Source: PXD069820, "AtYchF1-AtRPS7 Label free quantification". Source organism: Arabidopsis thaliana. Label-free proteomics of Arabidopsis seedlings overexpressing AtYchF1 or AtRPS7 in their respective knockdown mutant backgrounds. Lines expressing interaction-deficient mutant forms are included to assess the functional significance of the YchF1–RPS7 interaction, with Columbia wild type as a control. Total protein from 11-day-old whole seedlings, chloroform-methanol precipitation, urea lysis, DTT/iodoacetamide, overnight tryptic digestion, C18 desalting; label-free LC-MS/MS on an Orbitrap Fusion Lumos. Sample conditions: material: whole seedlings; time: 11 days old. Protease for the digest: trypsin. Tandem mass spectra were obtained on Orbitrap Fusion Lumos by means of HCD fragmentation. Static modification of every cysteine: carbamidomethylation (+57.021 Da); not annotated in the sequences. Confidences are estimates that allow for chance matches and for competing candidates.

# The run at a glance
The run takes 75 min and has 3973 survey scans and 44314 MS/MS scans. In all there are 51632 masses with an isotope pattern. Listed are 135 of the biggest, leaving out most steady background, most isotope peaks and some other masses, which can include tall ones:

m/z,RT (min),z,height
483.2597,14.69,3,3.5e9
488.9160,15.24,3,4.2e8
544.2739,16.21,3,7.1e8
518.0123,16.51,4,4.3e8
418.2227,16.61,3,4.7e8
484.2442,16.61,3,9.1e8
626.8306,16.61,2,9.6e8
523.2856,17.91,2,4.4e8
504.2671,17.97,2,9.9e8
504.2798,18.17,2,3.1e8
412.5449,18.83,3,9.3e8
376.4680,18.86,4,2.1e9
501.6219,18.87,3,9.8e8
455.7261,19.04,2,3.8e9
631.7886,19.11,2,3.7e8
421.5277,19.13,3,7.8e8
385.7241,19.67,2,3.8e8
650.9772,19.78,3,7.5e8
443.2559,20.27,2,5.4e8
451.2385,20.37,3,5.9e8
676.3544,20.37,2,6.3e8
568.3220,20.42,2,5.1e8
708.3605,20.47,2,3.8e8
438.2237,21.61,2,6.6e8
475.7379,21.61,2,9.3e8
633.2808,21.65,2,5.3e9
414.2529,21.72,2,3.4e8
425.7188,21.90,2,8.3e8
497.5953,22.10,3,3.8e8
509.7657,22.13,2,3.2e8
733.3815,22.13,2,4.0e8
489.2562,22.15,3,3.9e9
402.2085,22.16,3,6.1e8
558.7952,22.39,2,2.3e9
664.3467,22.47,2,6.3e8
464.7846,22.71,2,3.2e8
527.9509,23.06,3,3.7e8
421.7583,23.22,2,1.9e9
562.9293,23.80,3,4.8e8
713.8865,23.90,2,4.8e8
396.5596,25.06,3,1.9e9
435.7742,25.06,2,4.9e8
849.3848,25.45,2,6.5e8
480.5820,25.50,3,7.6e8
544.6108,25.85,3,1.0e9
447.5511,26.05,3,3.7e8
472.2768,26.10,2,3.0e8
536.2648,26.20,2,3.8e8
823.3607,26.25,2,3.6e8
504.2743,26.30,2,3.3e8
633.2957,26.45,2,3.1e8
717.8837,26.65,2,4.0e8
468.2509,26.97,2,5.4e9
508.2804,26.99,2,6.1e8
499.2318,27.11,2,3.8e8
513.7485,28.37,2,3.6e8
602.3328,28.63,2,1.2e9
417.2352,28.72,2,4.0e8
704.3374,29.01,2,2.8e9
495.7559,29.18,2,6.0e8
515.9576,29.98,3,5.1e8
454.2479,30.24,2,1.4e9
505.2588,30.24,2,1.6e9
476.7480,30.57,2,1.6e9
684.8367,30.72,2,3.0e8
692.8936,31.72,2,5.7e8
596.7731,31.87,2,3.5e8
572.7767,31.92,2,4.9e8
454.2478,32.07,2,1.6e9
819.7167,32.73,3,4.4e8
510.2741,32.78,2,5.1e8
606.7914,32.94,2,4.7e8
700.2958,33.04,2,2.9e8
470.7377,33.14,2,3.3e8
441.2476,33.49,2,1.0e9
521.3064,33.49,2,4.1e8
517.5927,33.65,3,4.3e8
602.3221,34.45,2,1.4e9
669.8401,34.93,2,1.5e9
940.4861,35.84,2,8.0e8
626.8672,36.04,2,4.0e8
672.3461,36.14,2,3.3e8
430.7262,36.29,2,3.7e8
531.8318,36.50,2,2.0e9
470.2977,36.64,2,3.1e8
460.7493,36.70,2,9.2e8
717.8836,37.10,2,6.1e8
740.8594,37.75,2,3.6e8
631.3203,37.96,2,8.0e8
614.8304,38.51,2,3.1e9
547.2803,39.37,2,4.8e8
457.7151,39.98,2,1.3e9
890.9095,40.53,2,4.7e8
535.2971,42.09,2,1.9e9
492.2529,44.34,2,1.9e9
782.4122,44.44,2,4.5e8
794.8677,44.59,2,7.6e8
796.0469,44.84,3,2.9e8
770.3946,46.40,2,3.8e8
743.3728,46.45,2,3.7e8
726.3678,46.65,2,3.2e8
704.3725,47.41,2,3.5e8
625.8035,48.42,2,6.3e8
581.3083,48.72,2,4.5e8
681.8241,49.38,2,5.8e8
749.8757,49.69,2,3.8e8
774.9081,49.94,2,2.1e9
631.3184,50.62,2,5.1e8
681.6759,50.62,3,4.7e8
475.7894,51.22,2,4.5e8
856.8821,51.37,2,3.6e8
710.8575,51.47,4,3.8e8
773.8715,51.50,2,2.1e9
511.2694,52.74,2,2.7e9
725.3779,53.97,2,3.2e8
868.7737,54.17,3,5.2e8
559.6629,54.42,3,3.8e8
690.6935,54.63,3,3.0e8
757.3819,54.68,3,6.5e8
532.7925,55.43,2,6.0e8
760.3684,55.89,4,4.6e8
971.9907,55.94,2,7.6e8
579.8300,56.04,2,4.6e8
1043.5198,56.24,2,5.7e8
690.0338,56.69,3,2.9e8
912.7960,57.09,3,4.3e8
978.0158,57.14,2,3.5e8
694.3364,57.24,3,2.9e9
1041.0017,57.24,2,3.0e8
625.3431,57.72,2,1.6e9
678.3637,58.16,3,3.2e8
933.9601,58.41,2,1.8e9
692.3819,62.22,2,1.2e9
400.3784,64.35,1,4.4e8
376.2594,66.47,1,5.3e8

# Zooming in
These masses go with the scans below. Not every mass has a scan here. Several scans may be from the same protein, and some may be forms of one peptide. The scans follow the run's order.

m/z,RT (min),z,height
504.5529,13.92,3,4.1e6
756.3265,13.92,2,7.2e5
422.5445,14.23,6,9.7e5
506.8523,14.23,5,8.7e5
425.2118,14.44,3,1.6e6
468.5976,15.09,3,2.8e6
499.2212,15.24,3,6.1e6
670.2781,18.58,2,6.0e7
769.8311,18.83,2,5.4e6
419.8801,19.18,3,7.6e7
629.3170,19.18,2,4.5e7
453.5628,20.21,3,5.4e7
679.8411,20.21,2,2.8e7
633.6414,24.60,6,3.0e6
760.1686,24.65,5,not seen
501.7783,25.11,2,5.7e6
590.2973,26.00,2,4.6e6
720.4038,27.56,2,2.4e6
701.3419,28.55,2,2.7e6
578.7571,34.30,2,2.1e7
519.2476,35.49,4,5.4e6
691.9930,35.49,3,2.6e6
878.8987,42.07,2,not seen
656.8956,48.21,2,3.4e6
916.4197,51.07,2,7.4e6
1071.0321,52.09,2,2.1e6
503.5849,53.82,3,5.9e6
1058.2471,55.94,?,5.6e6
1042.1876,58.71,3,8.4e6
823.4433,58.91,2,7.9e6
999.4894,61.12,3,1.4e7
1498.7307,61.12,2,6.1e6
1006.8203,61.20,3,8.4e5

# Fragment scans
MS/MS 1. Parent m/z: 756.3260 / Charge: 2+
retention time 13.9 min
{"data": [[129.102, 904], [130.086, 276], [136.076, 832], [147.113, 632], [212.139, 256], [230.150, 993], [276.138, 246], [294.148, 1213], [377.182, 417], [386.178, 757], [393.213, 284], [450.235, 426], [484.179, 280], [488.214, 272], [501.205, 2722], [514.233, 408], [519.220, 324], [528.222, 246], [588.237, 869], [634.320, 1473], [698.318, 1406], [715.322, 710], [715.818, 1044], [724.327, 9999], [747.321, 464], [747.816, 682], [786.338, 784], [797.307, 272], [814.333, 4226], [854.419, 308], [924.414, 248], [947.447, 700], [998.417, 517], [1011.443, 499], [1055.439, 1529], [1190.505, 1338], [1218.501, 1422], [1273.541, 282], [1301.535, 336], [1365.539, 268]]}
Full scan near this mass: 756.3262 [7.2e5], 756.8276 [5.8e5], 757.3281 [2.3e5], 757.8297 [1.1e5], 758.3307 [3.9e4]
Assignments:
147.113	y1
294.148	y2
514.233	y4
698.318	y6
924.414	y8
1011.443	y9
386.178	b3
501.205	b4
588.237	b5
814.333	b7
998.417	b9
1055.439	b10
528.222	b10(2+)
1218.501	b11
1365.539	b12
129.102	y1-H2O
130.086	y1-NH3
230.150	y2-CH4SO
276.138	y2-H2O
393.213	y3-CH4SO
450.235	y4-CH4SO
634.320	y6-CH4SO
947.447	y9-CH4SO
484.179	b4-NH3
797.307	b7-NH3
519.220	b10-H2O(2+)
1301.535	b12-CH4SO
786.338	a7
1190.505	a11
724.327	prec-CH4SO(2+)
747.321	prec-H2O(2+)
747.816	prec-NH3(2+)
136.076	imm Y
Peptide call: RNDDSPEPSGYM[+15.9949]K
Confidence: very high

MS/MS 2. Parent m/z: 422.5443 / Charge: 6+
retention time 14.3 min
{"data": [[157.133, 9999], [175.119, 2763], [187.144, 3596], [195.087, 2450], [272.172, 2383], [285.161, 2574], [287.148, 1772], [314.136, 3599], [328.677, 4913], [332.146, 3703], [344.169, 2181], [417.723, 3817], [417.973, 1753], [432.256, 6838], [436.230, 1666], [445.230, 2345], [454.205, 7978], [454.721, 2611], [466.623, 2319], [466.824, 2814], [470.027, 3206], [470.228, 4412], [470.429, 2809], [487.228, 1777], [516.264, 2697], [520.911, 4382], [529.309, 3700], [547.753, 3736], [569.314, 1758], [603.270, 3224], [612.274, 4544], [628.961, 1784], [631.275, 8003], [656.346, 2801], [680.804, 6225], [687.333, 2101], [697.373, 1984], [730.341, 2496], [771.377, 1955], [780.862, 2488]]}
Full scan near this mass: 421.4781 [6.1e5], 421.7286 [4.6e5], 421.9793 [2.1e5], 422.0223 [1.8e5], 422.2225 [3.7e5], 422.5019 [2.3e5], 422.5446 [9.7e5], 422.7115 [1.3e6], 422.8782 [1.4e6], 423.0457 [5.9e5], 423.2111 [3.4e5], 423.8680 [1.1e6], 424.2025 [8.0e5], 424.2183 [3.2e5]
Assignments:
175.119	y1
432.256	y4
569.314	y5
285.161	y5(2+)
656.346	y6
328.677	y6(2+)
771.377	y7
454.721	y8(2+)
547.753	y10(2+)
612.274	y11(2+)
680.804	y12(2+)
454.205	y12(3+)
730.341	y13(2+)
487.228	y13(3+)
780.862	y14(2+)
520.911	y14(3+)
516.264	b5
436.230	b8(2+)
603.270	y11-H2O(2+)
157.133	a2
195.087	internal GH
332.146	internal GHH
445.230	internal IGHH
Peptide call: AIGHHIQNVTVHEGEHDSHGSIR
Confidence: very high

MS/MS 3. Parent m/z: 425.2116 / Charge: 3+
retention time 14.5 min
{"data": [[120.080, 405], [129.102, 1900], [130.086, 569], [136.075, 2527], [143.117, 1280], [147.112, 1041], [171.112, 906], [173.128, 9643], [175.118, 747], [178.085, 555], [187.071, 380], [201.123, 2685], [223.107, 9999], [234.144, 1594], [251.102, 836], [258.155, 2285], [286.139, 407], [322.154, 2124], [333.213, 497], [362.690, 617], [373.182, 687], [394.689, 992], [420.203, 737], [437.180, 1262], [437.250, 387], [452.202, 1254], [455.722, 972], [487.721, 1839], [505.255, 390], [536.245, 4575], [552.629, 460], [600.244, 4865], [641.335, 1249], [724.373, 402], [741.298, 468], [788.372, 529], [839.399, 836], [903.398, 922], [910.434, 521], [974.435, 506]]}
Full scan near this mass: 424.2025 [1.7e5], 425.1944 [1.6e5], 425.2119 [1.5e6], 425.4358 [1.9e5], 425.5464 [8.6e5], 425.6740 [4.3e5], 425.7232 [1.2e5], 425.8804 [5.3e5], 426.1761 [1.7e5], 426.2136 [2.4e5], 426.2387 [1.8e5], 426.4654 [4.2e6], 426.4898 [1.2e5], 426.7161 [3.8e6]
Assignments:
147.112	y1
234.144	y2
333.213	y3
641.335	y6
788.372	y7
394.689	y7(2+)
903.398	y8
452.202	y8(2+)
974.435	y9
487.721	y9(2+)
201.123	b2
129.102	y1-H2O
130.086	y1-NH3
724.373	y7-CH4SO
362.690	y7-CH4SO(2+)
839.399	y8-CH4SO
420.203	y8-CH4SO(2+)
910.434	y9-CH4SO
455.722	y9-CH4SO(2+)
173.128	a2
286.139	internal VAD
Peptide call: SLVADM[+15.9949]GNHVSK
Confidence: very high

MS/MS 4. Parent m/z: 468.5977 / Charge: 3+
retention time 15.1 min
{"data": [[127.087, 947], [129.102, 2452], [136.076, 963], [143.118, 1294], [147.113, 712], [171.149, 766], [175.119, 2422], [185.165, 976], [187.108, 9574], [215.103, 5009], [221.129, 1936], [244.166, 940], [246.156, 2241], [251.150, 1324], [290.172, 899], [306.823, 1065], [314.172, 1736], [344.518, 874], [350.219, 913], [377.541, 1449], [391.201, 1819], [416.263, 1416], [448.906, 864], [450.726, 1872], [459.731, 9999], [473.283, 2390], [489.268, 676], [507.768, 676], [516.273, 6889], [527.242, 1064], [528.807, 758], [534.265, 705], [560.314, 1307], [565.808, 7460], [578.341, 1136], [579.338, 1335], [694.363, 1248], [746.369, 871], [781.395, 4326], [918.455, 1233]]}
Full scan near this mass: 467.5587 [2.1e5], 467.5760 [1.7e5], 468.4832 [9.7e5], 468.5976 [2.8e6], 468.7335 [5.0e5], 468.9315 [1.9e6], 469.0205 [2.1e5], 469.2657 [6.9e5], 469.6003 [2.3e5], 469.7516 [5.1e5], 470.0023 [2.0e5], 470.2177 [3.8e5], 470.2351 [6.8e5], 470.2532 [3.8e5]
Assignments: none made
Peptide call: no reliable match

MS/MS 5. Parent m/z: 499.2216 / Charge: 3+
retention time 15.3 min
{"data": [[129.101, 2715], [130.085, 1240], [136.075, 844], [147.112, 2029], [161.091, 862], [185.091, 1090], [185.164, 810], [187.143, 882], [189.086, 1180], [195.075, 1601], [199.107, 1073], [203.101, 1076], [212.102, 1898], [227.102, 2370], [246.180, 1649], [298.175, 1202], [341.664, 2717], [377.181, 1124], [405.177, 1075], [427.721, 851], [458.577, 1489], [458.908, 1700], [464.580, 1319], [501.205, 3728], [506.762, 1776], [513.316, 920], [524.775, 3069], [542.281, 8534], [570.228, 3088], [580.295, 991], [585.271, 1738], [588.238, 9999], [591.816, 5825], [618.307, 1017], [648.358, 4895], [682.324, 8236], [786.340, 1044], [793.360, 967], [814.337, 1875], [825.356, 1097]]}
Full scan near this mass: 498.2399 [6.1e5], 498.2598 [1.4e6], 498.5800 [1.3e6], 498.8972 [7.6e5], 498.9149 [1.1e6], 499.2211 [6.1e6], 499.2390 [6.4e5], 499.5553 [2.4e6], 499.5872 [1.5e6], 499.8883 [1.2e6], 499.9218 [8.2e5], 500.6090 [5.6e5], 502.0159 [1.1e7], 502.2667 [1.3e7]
Relative to scan 1, this peptide measures about 15.99 Da lighter. Shared peaks include scan 1's b4, b5, b7 and y1. Moved by the same mass: that scan's y6 to 682.324.
Assignments:
147.112	y1
585.271	y5
682.324	y6
341.664	y6(2+)
501.205	b4
588.238	b5
814.337	b7
129.101	y1-H2O
130.085	y1-NH3
793.360	y7-H2O
570.228	b5-H2O
786.340	a7
405.177	internal PSGY
136.075	imm Y
Peptide call: RNDDSPEPSGYMK
Confidence: high

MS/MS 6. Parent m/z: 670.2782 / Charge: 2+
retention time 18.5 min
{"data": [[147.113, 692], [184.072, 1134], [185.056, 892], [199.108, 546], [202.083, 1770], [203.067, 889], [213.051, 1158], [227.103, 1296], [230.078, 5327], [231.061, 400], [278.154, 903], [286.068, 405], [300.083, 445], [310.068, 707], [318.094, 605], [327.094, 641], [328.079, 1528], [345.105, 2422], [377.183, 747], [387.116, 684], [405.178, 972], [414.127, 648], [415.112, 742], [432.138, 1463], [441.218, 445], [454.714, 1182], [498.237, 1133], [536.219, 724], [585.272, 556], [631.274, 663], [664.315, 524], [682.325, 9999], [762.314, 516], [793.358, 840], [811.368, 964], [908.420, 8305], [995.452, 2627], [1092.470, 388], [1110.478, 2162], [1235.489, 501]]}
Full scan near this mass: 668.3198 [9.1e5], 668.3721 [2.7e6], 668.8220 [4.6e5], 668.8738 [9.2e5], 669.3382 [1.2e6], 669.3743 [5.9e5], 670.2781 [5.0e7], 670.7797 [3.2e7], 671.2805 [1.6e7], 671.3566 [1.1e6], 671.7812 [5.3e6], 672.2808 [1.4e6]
Compared with scan 5, the neutral mass is about 156.10 Da lighter. Shared peaks include that scan's y1, y5 and y6. Shifted by that mass: scan 5's b4 to 345.105 (b3 here), b5 to 432.138 (b4 here).
Assignments:
147.113	y1
278.154	y2
441.218	y3
498.237	y4
585.272	y5
682.325	y6
811.368	y7
908.420	y8
454.714	y8(2+)
995.452	y9
1110.478	y10
230.078	b2
345.105	b3
432.138	b4
664.315	y6-H2O
793.358	y7-H2O
1092.470	y10-H2O
213.051	b2-NH3
327.094	b3-H2O
328.079	b3-NH3
414.127	b4-H2O
415.112	b4-NH3
202.083	a2
185.056	internal DS-H2O
199.108	internal PE-CO
203.067	internal DS
227.103	internal PE
231.061	internal DD
300.083	internal DDS-H2O
318.094	internal DDS
405.178	internal PSGY
536.219	internal PSGYM
631.274	internal PEPSGY
Peptide call: NDDSPEPSGYMK
Confidence: very high

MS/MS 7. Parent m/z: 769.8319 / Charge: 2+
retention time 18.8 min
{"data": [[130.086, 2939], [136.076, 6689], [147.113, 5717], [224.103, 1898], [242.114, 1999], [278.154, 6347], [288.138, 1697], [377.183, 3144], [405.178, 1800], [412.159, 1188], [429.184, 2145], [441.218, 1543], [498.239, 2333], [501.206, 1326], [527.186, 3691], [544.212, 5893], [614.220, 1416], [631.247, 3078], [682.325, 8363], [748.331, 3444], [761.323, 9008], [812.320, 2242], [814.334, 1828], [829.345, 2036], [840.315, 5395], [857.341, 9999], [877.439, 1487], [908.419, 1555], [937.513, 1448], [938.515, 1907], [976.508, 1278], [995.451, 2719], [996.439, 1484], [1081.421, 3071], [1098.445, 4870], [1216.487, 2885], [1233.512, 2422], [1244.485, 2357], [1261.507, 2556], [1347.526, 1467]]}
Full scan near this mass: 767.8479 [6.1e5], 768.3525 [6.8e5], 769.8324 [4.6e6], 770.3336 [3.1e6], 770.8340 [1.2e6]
Compared with scan 5, the neutral mass is about 43.01 Da heavier. The peaks in common include that scan's y1 and y6. Moved by the same mass: scan 5's b4 to 544.212, b5 to 631.247, b7 to 857.341.
Assignments:
147.113	y1
278.154	y2
441.218	y3
498.239	y4
682.325	y6
908.419	y8
995.451	y9
429.184	b3
544.212	b4
631.247	b5
857.341	b7
1098.445	b10
1261.507	b11
130.086	y1-NH3
412.159	b3-NH3
527.186	b4-NH3
614.220	b5-NH3
840.315	b7-NH3
1081.421	b10-NH3
1244.485	b11-NH3
829.345	a7
1233.512	a11
761.323	prec-NH3(2+)
224.103	internal PSG-H2O
242.114	internal PSG
405.178	internal PSGY
136.076	imm Y
Peptide call: [+43.0058]-RNDDSPEPSGYMK
Confidence: high

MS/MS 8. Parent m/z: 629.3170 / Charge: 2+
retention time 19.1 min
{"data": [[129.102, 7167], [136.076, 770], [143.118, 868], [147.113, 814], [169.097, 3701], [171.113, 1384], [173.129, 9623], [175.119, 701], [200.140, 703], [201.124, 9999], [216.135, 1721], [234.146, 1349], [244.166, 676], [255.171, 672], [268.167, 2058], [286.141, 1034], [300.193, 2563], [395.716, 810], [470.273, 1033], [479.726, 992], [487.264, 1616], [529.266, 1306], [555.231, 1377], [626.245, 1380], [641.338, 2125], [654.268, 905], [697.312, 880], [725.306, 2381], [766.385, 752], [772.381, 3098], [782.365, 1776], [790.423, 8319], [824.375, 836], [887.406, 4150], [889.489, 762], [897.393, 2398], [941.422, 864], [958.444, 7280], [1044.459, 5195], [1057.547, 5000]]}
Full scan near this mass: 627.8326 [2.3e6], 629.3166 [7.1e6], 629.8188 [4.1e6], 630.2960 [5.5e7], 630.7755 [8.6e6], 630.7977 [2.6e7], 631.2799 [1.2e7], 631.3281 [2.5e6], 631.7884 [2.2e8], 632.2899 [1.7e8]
Relative to scan 3, the neutral mass is about 15.99 Da lighter. Shared peaks include scan 3's b2, y1, y2 and y6. Shifted by that mass, divided by the ion's charge: scan 3's y7 to 772.381, y8 to 887.406, y9 to 958.444, y9(2+) to 479.726.
Assignments:
147.113	y1
234.146	y2
470.273	y4
641.338	y6
772.381	y7
887.406	y8
958.444	y9
479.726	y9(2+)
201.124	b2
300.193	b3
129.102	y1-H2O
216.135	y2-H2O
941.422	y9-NH3
173.129	a2
143.118	internal VA-CO
171.113	internal VA
286.141	internal VAD
Peptide call: SLVADMGNHVSK
Confidence: very high

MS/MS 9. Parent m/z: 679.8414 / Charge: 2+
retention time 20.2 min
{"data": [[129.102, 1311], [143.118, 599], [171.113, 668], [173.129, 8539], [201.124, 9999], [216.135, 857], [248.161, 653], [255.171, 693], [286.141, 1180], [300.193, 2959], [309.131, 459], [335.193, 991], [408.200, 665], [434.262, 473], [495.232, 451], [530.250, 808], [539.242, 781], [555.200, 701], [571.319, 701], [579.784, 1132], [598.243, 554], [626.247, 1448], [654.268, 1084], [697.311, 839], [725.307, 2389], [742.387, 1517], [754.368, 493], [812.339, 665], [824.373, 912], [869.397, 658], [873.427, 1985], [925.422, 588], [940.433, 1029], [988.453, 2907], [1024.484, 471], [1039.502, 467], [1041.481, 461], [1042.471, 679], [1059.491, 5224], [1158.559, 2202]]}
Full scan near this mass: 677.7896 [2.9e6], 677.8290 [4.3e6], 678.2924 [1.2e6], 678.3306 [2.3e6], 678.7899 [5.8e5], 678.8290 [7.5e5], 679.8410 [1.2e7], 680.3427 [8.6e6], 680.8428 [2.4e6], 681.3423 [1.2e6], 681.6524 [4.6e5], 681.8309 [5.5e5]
Relative to scan 8, this peptide measures about 101.05 Da heavier. Shared peaks include scan 8's b2 and b3. Shifted by that mass: that scan's y1 to 248.161 (y2 here), y2 to 335.193 (y3 here), y4 to 571.319 (y5 here), y6 to 742.387 (y7 here), y7 to 873.427 (y8 here).
Assignments:
248.161	y2
335.193	y3
434.262	y4
571.319	y5
742.387	y7
873.427	y8
988.453	y9
1059.491	y10
530.250	y10(2+)
1158.559	y11
579.784	y11(2+)
201.124	b2
300.193	b3
925.422	b9
1024.484	b10
1041.481	y10-H2O
1042.471	y10-NH3
173.129	a2
143.118	internal VA-CO
171.113	internal VA
216.135	internal SK
286.141	internal VAD
309.131	internal GNH
408.200	internal GNHV
Peptide call: SLVADMGNHVSKT
Confidence: very high

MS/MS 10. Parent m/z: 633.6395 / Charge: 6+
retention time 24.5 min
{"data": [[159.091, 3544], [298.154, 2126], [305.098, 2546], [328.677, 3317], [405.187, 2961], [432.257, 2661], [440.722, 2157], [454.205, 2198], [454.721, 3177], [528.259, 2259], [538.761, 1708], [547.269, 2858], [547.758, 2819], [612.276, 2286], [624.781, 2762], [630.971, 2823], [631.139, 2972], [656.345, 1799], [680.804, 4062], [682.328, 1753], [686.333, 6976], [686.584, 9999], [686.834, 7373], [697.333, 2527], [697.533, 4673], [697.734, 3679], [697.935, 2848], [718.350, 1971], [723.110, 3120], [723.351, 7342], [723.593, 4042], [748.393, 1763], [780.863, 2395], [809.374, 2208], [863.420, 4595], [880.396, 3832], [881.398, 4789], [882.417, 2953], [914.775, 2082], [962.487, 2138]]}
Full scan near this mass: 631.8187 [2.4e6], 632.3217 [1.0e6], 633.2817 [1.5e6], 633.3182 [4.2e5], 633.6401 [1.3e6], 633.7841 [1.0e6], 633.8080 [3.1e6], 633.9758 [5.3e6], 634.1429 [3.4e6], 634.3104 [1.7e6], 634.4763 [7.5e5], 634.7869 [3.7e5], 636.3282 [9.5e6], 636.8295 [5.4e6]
Relative to scan 2, the neutral mass is about 1266.57 Da heavier. Recurring here: that scan's y4, y6, y6(2+), y10(2+), y11(2+), y12(2+), y12(3+) and y14(2+).
Assignments:
432.257	y4
656.345	y6
328.677	y6(2+)
547.758	y10(2+)
612.276	y11(2+)
680.804	y12(2+)
454.205	y12(3+)
780.863	y14(2+)
882.417	y24(3+)
914.775	y25(3+)
809.374	b6
405.187	b6(2+)
454.721	b7(2+)
528.259	b8(2+)
298.154	b2-NH3
159.091	imm W
Peptide call: WKNENHVFPDAIGHHIQNVTVHEGEHDSHGSIR
Confidence: high

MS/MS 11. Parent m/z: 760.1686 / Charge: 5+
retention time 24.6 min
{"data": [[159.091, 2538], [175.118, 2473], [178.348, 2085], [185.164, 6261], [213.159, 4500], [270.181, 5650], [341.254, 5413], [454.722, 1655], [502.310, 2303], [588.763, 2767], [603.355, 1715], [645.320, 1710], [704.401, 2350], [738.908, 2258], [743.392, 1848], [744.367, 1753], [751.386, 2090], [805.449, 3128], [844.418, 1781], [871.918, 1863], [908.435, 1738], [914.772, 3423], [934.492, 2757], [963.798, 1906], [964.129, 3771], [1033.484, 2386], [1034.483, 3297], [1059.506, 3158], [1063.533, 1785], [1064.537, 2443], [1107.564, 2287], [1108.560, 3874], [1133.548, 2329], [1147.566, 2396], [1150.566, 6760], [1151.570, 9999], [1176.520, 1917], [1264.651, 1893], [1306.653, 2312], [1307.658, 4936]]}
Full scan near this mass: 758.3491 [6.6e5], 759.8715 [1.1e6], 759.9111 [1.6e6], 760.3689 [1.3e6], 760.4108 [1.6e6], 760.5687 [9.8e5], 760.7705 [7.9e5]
Assignments:
175.118	y1
914.772	y25(3+)
908.435	b7
454.722	b7(2+)
963.798	b25(3+)
159.091	imm W
964.129	b25(3+) iso1
Peptide call: WKNENHVFPDAIGHHIQNVTVHEGEHDSHGSIR
Confidence: low

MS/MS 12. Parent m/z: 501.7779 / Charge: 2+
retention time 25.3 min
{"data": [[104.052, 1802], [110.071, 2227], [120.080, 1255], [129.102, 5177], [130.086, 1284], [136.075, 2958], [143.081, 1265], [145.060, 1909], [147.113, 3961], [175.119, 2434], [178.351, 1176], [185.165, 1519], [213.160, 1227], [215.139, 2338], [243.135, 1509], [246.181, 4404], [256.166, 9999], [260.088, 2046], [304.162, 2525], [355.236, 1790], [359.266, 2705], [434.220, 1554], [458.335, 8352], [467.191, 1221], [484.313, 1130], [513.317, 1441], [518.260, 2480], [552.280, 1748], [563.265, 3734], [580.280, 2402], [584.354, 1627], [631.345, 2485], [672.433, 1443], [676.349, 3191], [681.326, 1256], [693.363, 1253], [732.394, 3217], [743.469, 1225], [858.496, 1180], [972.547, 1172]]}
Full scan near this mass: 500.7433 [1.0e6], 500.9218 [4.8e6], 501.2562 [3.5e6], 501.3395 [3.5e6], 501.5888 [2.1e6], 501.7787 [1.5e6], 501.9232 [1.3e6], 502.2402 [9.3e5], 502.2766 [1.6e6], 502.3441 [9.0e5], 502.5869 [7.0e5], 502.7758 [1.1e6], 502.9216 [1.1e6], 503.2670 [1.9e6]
Assignments:
147.113	y1
359.266	y3
458.335	y4
672.433	y6
743.469	y7
858.496	y8
145.060	b2
260.088	b3
129.102	y1-H2O
130.086	y1-NH3
Peptide call: SGDADVVVLK
Confidence: very high

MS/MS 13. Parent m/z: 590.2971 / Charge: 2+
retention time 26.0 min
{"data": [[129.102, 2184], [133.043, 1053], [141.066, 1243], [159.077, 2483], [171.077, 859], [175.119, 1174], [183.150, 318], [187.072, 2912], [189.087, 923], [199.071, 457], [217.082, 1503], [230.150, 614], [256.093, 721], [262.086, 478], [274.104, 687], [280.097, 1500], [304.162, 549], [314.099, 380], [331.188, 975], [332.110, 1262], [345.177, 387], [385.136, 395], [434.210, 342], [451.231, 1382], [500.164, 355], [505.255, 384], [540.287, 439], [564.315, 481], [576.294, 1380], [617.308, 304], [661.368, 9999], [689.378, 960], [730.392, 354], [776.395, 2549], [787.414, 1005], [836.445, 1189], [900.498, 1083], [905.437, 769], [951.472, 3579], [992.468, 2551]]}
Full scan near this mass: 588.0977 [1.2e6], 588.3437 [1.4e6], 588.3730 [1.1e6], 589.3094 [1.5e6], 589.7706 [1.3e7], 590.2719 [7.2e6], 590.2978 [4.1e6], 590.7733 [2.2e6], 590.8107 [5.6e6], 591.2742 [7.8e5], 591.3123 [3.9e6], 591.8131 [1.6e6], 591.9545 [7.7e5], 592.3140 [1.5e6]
Assignments:
280.097	y2
617.308	b5
730.392	b6
787.414	b7
900.498	b8
262.086	y2-H2O
133.043	imm C(cam)
Peptide call: KICSQIGLCT
Confidence: high

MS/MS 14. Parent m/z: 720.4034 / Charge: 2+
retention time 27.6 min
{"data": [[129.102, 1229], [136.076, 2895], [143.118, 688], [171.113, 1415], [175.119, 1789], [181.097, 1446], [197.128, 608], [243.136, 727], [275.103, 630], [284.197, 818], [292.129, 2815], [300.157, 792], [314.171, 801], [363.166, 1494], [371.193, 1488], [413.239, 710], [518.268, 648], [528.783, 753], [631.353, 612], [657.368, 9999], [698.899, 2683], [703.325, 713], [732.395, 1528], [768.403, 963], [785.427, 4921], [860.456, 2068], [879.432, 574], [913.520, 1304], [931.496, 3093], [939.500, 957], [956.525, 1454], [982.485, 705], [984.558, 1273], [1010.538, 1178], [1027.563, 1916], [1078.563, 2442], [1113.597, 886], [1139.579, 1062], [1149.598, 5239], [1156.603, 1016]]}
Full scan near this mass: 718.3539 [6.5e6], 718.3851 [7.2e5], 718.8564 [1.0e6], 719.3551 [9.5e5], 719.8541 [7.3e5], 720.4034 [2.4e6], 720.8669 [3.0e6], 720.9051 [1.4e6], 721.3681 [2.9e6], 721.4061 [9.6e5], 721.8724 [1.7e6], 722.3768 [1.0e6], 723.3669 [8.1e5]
Assignments:
175.119	y1
657.368	y6
785.427	y7
956.525	y8
1027.563	y9
1156.603	y10
171.113	b2
284.197	b3
413.239	b4
768.403	y7-NH3
939.500	y8-NH3
1010.538	y9-NH3
1139.579	y10-NH3
143.118	a2
243.136	internal IE
300.157	internal GIE
314.171	internal IEA
371.193	internal GIEA
Peptide call: IGIEAK[+43.0058]QPNSAIR
Confidence: high

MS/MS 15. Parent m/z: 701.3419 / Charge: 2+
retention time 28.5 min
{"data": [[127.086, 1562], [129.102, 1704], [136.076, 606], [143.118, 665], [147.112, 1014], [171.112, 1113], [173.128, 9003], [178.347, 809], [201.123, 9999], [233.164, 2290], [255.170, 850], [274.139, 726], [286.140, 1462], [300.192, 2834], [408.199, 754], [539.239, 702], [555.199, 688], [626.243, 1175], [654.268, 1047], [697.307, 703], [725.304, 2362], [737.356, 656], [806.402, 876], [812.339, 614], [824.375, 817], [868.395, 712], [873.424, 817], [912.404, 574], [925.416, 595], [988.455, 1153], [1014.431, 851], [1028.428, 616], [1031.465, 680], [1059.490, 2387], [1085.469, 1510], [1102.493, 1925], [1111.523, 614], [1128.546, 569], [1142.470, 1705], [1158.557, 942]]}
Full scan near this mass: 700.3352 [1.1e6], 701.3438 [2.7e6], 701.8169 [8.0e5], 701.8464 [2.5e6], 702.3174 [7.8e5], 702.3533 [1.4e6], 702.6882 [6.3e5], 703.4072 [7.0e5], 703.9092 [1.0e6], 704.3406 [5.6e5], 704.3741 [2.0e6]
Assignments:
1031.465	y9
1102.493	y10
201.123	b2
300.192	b3
925.416	b9
1111.523	b11
274.139	y2-NH3
1014.431	y9-NH3
1085.469	y10-NH3
173.128	a2
143.118	internal VA-CO
171.112	internal VA
286.140	internal VAD
408.199	internal GNHV
Peptide call: SLVADMGNHVSK[+43.0058]T
Confidence: low

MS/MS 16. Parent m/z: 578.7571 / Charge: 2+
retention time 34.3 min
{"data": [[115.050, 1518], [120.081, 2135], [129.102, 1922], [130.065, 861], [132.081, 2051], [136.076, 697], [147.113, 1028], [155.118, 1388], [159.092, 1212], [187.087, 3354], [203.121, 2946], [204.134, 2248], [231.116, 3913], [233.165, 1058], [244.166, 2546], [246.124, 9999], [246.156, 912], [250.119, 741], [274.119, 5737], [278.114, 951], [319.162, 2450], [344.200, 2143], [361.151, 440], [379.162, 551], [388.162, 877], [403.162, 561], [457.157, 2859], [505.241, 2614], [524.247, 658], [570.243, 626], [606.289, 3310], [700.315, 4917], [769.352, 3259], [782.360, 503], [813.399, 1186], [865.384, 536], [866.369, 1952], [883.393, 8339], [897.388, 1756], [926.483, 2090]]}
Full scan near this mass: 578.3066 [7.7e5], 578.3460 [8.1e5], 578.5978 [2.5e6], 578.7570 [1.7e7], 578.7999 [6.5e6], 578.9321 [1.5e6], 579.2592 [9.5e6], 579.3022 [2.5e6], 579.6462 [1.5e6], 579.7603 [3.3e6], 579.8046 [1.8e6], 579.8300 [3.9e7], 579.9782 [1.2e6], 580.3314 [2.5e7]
Assignments:
147.113	y1
204.134	y2
319.162	y3
505.241	y4
606.289	y5
769.352	y6
883.393	y7
274.119	b2
388.162	b3
129.102	y1-H2O
865.384	y7-H2O
866.369	y7-NH3
246.124	a2
570.243	prec-NH3(2+)
250.119	internal NY-CO
278.114	internal NY
361.151	internal NYT-H2O
379.162	internal NYT
403.162	internal TWD
136.076	imm Y
159.092	imm W
Peptide call: SWNYTWDGK
Confidence: very high
Further peaks fit a co-eluting peptide: VMLLPEDDPK (2+), giving b2 231.116, y2 244.166, b3 344.200, y6 700.315, y7 813.399, y8 926.483

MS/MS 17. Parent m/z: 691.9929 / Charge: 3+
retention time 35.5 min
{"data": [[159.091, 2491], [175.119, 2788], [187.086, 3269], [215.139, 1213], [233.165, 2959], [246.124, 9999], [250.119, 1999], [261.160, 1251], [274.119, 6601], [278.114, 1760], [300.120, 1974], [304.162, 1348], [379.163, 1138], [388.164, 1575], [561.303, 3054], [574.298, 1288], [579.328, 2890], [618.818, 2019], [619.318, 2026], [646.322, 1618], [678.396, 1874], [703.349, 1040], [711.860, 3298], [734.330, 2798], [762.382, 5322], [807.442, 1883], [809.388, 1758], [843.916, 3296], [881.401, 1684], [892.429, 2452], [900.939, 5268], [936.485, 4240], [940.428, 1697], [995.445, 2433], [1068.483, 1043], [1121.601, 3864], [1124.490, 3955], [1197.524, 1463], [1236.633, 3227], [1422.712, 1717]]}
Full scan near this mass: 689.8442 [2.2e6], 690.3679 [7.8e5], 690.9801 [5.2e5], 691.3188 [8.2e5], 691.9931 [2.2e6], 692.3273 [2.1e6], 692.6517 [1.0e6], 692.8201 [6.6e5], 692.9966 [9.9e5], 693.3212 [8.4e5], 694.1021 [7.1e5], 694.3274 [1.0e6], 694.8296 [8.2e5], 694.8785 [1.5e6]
Compared with scan 16, the neutral mass is about 917.46 Da heavier. The peaks in common include scan 16's b2 and b3. Shifted by that mass: scan 16's y2 to 1121.601 (y9 here), y3 to 1236.633 (y10 here), y4 to 1422.712 (y11 here).
Assignments:
175.119	y1
304.162	y2
579.328	y4
678.396	y5
807.442	y6
936.485	y7
1121.601	y9
561.303	y9(2+)
1236.633	y10
618.818	y10(2+)
1422.712	y11
711.860	y11(2+)
762.382	y12(2+)
843.916	y13(2+)
900.939	y14(2+)
274.119	b2
388.164	b3
703.349	y11-NH3(2+)
892.429	y14-NH3(2+)
246.124	a2
250.119	internal NY-CO
278.114	internal NY
379.163	internal NYT
159.091	imm W
619.318	y10(2+) iso1
Peptide call: SWNYTWDGKEEVFKER
Confidence: very high

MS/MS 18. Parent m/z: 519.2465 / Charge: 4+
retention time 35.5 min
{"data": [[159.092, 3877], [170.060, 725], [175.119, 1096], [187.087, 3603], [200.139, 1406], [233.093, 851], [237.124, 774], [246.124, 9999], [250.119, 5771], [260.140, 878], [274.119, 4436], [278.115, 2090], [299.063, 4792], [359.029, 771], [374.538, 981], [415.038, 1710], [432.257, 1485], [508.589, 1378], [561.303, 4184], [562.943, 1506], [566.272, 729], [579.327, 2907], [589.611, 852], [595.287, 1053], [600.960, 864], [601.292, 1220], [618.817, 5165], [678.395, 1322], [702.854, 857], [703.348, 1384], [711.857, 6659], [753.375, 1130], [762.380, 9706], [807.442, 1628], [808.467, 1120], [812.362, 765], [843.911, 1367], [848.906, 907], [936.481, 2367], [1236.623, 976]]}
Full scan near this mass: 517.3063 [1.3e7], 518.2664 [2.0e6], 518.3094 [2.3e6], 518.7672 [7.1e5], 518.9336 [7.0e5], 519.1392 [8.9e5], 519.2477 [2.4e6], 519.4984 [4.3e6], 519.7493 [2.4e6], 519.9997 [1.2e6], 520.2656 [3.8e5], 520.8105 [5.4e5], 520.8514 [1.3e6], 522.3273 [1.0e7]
Same neutral mass as scan 17, in a different charge state and at about the same time. The peaks in common include that scan's y6, y7, y9(2+), y10, y10(2+), y11(2+), y12(2+) and y13(2+).
Assignments:
175.119	y1
432.257	y3
579.327	y4
678.395	y5
807.442	y6
936.481	y7
561.303	y9(2+)
374.538	y9(3+)
1236.623	y10
618.817	y10(2+)
711.857	y11(2+)
762.380	y12(2+)
508.589	y12(3+)
843.911	y13(2+)
562.943	y13(3+)
600.960	y14(3+)
274.119	b2
702.854	y11-H2O(2+)
703.348	y11-NH3(2+)
753.375	y12-H2O(2+)
246.124	a2
250.119	internal NY-CO
278.115	internal NY
159.092	imm W
601.292	y14(3+) iso1
Peptide call: SWNYTWDGKEEVFKER
Confidence: very high

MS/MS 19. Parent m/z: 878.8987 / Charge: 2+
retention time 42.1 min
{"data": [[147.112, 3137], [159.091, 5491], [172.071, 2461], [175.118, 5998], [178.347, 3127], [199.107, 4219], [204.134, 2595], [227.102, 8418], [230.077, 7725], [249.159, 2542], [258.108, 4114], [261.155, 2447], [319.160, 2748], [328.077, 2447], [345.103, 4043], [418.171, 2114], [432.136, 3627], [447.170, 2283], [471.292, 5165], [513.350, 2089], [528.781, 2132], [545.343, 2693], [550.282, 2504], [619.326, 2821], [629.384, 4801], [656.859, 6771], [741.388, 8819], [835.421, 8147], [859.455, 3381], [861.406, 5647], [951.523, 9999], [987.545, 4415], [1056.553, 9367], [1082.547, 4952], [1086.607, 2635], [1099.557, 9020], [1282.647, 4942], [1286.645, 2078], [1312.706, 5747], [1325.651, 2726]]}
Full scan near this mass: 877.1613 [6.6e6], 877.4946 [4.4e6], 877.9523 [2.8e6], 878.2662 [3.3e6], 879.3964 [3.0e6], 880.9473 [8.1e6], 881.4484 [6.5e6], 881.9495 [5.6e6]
Assignments:
147.112	y1
1099.557	y9
550.282	y9(2+)
1325.651	y11
230.077	b2
345.103	b3
432.136	b4
328.077	b3-NH3
Peptide call: NDDSPEPSGYMK[+43.0058]FVK
Confidence: very low

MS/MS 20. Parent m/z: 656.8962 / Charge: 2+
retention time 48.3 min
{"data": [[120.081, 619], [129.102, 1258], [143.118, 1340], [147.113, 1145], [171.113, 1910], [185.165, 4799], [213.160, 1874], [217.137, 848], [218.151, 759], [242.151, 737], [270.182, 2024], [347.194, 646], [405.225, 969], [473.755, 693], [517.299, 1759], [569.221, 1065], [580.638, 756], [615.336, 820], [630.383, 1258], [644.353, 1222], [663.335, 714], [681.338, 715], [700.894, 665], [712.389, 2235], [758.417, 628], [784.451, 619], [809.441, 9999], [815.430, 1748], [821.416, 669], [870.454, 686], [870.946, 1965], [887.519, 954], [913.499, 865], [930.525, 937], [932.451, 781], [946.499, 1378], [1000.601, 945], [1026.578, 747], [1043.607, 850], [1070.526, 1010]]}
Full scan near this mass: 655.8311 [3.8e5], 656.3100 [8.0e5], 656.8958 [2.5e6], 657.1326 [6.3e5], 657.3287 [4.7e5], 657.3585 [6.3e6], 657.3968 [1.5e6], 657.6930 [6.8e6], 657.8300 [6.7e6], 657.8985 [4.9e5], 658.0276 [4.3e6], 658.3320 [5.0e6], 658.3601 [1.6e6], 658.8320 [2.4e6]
Assignments:
147.113	y1
218.151	y2
347.194	y3
517.299	y5
630.383	y6
930.525	y8
1043.607	y9
171.113	b2
270.182	b3
129.102	y1-H2O
784.451	y7-NH3
913.499	y8-NH3
1026.578	y9-NH3
143.118	a2
Peptide call: GIVLEK[+43.0058]IGIEAK
Confidence: high

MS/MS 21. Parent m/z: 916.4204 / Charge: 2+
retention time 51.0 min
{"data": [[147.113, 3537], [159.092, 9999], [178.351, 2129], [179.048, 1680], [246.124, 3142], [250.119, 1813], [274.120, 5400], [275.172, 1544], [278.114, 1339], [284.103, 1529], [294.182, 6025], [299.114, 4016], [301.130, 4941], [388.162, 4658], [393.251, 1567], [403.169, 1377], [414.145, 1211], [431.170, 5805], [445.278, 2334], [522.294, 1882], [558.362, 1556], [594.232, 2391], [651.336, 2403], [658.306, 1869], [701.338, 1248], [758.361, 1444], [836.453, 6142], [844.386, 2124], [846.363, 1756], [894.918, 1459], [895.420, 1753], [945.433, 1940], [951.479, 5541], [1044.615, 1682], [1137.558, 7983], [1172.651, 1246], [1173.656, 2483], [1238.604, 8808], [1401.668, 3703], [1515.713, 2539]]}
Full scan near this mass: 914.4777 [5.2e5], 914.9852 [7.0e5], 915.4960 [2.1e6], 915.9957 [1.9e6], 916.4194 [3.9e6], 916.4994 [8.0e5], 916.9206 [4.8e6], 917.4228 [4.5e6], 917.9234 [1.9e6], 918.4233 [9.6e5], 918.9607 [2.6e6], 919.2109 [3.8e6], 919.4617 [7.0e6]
Assignments:
147.113	y1
294.182	y2
393.251	y3
522.294	y4
651.336	y5
836.453	y7
951.479	y8
1137.558	y9
1238.604	y10
1401.668	y11
701.338	y11(2+)
1515.713	y12
758.361	y12(2+)
431.170	b3
594.232	b4
299.114	b2-H2O
414.145	b3-NH3
403.169	a3
250.119	internal NY-CO
278.114	internal NY
301.130	internal WN
159.092	imm W
Peptide call: [+43.0058]-SWNYTWDGKEEVFK
Confidence: high

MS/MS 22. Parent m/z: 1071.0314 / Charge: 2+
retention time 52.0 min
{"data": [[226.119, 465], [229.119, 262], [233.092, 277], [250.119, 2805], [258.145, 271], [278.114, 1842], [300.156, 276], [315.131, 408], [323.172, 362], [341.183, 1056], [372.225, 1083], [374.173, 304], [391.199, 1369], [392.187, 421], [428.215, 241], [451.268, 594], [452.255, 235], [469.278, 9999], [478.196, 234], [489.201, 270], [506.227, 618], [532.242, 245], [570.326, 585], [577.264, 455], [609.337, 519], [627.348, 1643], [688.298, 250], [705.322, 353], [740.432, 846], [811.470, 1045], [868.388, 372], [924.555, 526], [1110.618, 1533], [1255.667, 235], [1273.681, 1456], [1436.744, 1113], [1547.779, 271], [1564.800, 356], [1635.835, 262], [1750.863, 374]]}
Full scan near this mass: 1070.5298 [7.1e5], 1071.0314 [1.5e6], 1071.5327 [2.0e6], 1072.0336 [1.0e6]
Assignments:
372.225	y3
469.278	y4
570.326	y5
627.348	y6
740.432	y7
811.470	y8
924.555	y9
1110.618	y11
1273.681	y12
1436.744	y13
1564.800	y14
1635.835	y15
1750.863	y16
278.114	b2
391.199	b3
506.227	b4
577.264	b5
705.322	b6
868.388	b7
258.145	y2-NH3
451.268	y4-H2O
452.255	y4-NH3
609.337	y6-H2O
1255.667	y12-H2O
1547.779	y14-NH3
374.173	b3-NH3
489.201	b4-NH3
688.298	b6-NH3
250.119	a2
226.119	internal PQ
229.119	internal LD
300.156	internal LDA
315.131	internal DAQ
323.172	internal PPQ
428.215	internal LDAQ
478.196	internal DAQY
Peptide call: NYLDAQYYGEIAIGTPPQK
Confidence: very high

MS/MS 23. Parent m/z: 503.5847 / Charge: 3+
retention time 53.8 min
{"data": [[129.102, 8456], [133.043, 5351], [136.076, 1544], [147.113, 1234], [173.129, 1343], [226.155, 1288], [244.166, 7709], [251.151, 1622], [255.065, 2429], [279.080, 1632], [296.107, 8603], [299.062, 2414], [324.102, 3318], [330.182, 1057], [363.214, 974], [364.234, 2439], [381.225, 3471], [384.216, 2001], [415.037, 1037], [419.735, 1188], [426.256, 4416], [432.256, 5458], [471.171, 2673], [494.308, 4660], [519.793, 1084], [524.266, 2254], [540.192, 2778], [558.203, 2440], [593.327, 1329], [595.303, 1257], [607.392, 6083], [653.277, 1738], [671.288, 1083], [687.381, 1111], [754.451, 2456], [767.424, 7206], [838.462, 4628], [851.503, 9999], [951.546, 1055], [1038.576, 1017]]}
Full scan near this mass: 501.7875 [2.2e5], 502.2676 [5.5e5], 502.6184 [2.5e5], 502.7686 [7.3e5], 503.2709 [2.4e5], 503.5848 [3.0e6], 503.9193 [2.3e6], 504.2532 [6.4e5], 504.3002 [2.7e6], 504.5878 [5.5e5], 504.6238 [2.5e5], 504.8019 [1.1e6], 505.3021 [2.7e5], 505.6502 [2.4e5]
Assignments:
147.113	y1
244.166	y2
381.225	y3
494.308	y4
607.392	y5
767.424	y6
384.216	y6(2+)
838.462	y7
419.735	y7(2+)
951.546	y8
1038.576	y9
519.793	y9(2+)
593.327	y10(2+)
324.102	b2
471.171	b3
558.203	b4
671.288	b5
129.102	y1-H2O
226.155	y2-H2O
363.214	y3-H2O
540.192	b4-H2O
653.277	b5-H2O
133.043	a1
296.107	a2
251.151	internal LH
364.234	internal LLH
524.266	internal CLLH
136.076	imm Y
Peptide call: CYFSLACLLHPK
Confidence: very high

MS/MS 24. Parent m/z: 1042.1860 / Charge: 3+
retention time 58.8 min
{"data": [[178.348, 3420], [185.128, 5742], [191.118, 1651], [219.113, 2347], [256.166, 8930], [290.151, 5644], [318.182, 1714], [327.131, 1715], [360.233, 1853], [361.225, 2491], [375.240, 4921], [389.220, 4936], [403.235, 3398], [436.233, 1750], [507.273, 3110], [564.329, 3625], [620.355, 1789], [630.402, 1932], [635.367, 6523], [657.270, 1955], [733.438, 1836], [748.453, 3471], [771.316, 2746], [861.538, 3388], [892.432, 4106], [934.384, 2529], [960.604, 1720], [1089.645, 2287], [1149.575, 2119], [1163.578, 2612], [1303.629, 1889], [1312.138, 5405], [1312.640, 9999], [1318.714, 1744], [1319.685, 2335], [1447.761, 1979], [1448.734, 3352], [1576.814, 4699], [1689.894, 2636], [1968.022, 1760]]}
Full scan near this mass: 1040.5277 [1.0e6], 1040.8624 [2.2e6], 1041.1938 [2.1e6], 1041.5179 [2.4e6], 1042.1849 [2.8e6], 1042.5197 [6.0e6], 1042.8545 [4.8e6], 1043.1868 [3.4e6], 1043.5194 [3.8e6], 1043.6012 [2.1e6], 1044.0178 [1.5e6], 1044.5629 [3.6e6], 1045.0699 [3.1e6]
Assignments:
360.233	y3
564.329	y5
635.367	y6
318.182	y6(2+)
748.453	y7
861.538	y8
960.604	y9
1089.645	y10
1318.714	y12
1447.761	y13
1576.814	y14
1689.894	y15
1312.138	y23(2+)
185.128	b2
256.166	b3
403.235	b4
1303.629	y23-NH3(2+)
375.240	a4
191.118	internal AF-CO
219.113	internal AF
290.151	internal AAF
327.131	internal PND
389.220	internal AAFV
657.270	internal PNDGCL
1312.640	y23(2+) iso1
Peptide call: IAAFVPNDGCLNYIEENDEVLIAGFGRK
Confidence: very high

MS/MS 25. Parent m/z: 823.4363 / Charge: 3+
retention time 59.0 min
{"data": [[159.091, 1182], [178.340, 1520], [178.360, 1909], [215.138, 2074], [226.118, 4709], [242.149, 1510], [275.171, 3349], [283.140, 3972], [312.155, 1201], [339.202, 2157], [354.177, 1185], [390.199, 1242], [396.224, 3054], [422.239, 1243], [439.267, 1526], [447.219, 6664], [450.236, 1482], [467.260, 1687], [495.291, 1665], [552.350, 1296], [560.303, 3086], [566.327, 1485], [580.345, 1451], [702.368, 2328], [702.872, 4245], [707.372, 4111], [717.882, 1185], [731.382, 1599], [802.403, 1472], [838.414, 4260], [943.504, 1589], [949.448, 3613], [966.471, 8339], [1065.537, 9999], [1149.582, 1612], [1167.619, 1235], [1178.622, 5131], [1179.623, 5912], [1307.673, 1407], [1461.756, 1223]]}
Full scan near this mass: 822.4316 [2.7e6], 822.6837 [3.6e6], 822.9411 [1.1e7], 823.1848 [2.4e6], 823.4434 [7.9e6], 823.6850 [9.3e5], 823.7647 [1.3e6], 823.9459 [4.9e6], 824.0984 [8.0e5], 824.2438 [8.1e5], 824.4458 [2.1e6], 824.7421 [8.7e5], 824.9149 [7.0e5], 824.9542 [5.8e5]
Assignments: none made
Peptide call: no confident match
A peptide near this m/z would explain some peaks: LAGPQLVQMFIGDGAK (2+), giving b3 242.149, y3 275.171, b4 339.202, y4 390.199, y5 447.219, b5 467.260, y6 560.303, b6 580.345, y7 707.372, y8 838.414, y9 966.471, y10 1065.537, y11 1178.622

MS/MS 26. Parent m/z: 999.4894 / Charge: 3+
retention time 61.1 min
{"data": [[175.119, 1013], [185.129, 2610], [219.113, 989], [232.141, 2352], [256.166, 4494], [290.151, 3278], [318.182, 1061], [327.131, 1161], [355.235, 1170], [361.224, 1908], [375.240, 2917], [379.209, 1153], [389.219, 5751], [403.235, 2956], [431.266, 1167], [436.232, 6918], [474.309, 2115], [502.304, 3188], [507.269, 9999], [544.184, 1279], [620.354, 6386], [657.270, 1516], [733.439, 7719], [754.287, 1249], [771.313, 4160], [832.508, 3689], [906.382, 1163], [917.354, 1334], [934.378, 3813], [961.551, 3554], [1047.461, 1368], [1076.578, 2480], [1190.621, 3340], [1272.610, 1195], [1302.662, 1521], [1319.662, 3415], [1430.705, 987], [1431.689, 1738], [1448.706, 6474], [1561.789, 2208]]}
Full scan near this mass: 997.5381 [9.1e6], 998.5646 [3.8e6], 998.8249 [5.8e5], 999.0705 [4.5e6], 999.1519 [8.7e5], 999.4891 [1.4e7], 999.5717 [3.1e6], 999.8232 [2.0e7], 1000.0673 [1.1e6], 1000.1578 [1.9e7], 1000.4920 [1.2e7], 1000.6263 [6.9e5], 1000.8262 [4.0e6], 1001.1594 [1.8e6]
Against scan 24, this peptide measures about 128.09 Da lighter. Shared peaks include that scan's b2, b3 and b4. Shifted by that mass: that scan's y3 to 232.141 (y2 here), y5 to 436.232 (y4 here), y6 to 507.269 (y5 here), y7 to 620.354 (y6 here), y8 to 733.439 (y7 here).
Assignments:
175.119	y1
232.141	y2
379.209	y3
436.232	y4
507.269	y5
620.354	y6
733.439	y7
832.508	y8
961.551	y9
1076.578	y10
1190.621	y11
1319.662	y12
1448.706	y13
1561.789	y14
185.129	b2
256.166	b3
403.235	b4
502.304	b5
1272.610	b12
1430.705	y13-H2O
1431.689	y13-NH3
375.240	a4
474.309	a5
219.113	internal AF
290.151	internal AAF
318.182	internal AFV
327.131	internal PND
355.235	internal LIAG
389.219	internal AAFV
544.184	internal PNDGC
657.270	internal PNDGCL
Peptide call: IAAFVPNDGCLNYIEENDEVLIAGFGR
Confidence: very high

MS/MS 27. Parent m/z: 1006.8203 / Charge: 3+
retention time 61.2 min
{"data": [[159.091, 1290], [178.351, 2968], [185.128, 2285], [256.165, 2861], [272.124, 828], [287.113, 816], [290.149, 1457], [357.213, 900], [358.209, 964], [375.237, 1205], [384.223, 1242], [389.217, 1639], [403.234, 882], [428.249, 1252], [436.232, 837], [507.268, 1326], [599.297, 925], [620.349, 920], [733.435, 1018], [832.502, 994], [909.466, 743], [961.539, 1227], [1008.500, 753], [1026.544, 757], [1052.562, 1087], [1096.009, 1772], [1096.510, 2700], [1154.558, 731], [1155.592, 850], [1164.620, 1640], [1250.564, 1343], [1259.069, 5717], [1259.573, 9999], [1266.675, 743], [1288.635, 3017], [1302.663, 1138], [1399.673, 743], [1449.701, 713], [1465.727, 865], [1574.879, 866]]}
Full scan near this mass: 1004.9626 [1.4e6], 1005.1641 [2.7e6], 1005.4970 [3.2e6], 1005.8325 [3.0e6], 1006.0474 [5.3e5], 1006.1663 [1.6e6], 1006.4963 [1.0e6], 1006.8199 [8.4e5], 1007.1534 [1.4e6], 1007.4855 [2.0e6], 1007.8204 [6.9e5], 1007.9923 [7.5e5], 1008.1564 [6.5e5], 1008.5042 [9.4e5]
Assignments:
436.232	y4
507.268	y5
620.349	y6
733.435	y7
832.502	y8
961.539	y9
1096.009	y19(2+)
1259.069	y22(2+)
185.128	b2
256.165	b3
403.234	b4
1250.564	y22-NH3(2+)
375.237	a4
290.149	internal AAF
389.217	internal AAFV
1096.510	y19(2+) iso1
1259.573	y22(2+) iso1
Peptide call: IAAFVPNDGCLNYIEENDEVLIAGFGR, carrying a sodium ion in place of a proton (+21.982 Da) at an undetermined site
Confidence: low

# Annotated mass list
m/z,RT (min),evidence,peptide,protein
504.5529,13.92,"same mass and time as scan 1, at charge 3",RNDDSPEPSGYM[+15.9949]K,Bet v I/Major latex protein domain-containing protein (A0A178V4S8)
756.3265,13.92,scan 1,RNDDSPEPSGYM[+15.9949]K,Bet v I/Major latex protein domain-containing protein (A0A178V4S8)
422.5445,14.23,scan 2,AIGHHIQNVTVHEGEHDSHGSIR,Bet v I/Major latex protein domain-containing protein (A0A178V4S8)
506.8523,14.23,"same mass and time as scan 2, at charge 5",AIGHHIQNVTVHEGEHDSHGSIR,Bet v I/Major latex protein domain-containing protein (A0A178V4S8)
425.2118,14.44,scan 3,SLVADM[+15.9949]GNHVSK,Bet v I/Major latex protein domain-containing protein (A0A178V4S8)
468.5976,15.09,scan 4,unassigned,-
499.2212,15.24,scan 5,RNDDSPEPSGYMK,Bet v I/Major latex protein domain-containing protein (A0A178V4S8)
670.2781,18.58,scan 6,NDDSPEPSGYMK,Bet v I/Major latex protein domain-containing protein (A0A178V4S8)
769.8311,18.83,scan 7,[+43.0058]-RNDDSPEPSGYMK,Bet v I/Major latex protein domain-containing protein (A0A178V4S8)
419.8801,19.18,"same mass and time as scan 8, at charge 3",SLVADMGNHVSK,Bet v I/Major latex protein domain-containing protein (A0A178V4S8)
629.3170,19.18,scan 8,SLVADMGNHVSK,Bet v I/Major latex protein domain-containing protein (A0A178V4S8)
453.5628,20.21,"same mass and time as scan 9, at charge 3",SLVADMGNHVSKT,Bet v I/Major latex protein domain-containing protein (A0A178V4S8)
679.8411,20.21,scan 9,SLVADMGNHVSKT,Bet v I/Major latex protein domain-containing protein (A0A178V4S8)
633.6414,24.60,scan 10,WKNENHVFPDAIGHHIQNVTVHEGEHDSHGSIR,Bet v I/Major latex protein domain-containing protein (A0A178V4S8)
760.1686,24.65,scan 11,WKNENHVFPDAIGHHIQNVTVHEGEHDSHGSIR (uncertain),"Bet v I/Major latex protein domain-containing protein (A0A178V4S8), if the peptide is right"
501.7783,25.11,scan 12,SGDADVVVLK,APA1
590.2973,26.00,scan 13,KICSQIGLCT,APA1
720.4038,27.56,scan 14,IGIEAK[+43.0058]QPNSAIR,RPS23A (or a close relative)
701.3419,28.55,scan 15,SLVADMGNHVSK[+43.0058]T (only a guess),"Bet v I/Major latex protein domain-containing protein (A0A178V4S8), if the peptide is right"
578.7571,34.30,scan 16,SWNYTWDGK,Bet v I/Major latex protein domain-containing protein (A0A178V4S8)
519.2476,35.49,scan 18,SWNYTWDGKEEVFKER,Bet v I/Major latex protein domain-containing protein (A0A178V4S8)
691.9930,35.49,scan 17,SWNYTWDGKEEVFKER,Bet v I/Major latex protein domain-containing protein (A0A178V4S8)
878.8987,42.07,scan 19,NDDSPEPSGYMK[+43.0058]FVK (only a guess),"Bet v I/Major latex protein domain-containing protein (A0A178V4S8), if the peptide is right"
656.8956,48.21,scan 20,GIVLEK[+43.0058]IGIEAK,RPS23A (or a close relative)
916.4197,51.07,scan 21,[+43.0058]-SWNYTWDGKEEVFK,Bet v I/Major latex protein domain-containing protein (A0A178V4S8)
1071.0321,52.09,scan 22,NYLDAQYYGEIAIGTPPQK,APA1 (or a close relative)
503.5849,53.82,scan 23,CYFSLACLLHPK,APA1
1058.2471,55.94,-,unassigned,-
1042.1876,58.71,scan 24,IAAFVPNDGCLNYIEENDEVLIAGFGRK,RPS23A (or a close relative)
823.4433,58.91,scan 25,unassigned,-
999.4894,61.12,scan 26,IAAFVPNDGCLNYIEENDEVLIAGFGR,RPS23A (or a close relative)
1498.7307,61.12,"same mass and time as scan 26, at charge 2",IAAFVPNDGCLNYIEENDEVLIAGFGR,RPS23A (or a close relative)
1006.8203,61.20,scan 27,"IAAFVPNDGCLNYIEENDEVLIAGFGR plus a sodium ion in place of a proton (+21.982 Da), site not determined (only a guess)","RPS23A (or a close relative), if the peptide is right"

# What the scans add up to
- Scans 1, 2, 3, 5, 6, 7, 8, 9, 10, 16, 17, 18 and 21: 9 peptides of Bet v I/Major latex protein domain-containing protein (At4g23680, A0A178V4S8). These scans cover residues 24-72, 123-135 and 139-151 of its 151 residues. Scans 11, 15 and 19 may belong here too.
- Scans 12, 13, 22 and 23: 4 peptides of Aspartic proteinase A1 (APA1, O65390). These scans cover residues 66-94, 113-124 and 340-349 of its 506 residues. 1 of the peptides could also come from a close relative.
- Scans 14, 20, 24 and 26: 4 peptides of Small ribosomal subunit protein uS12z (RPS23A, Q9SF35). These scans cover residues 48-66 and 80-107 of its 142 residues. Each could also come from a close relative. Scan 27 may belong here too.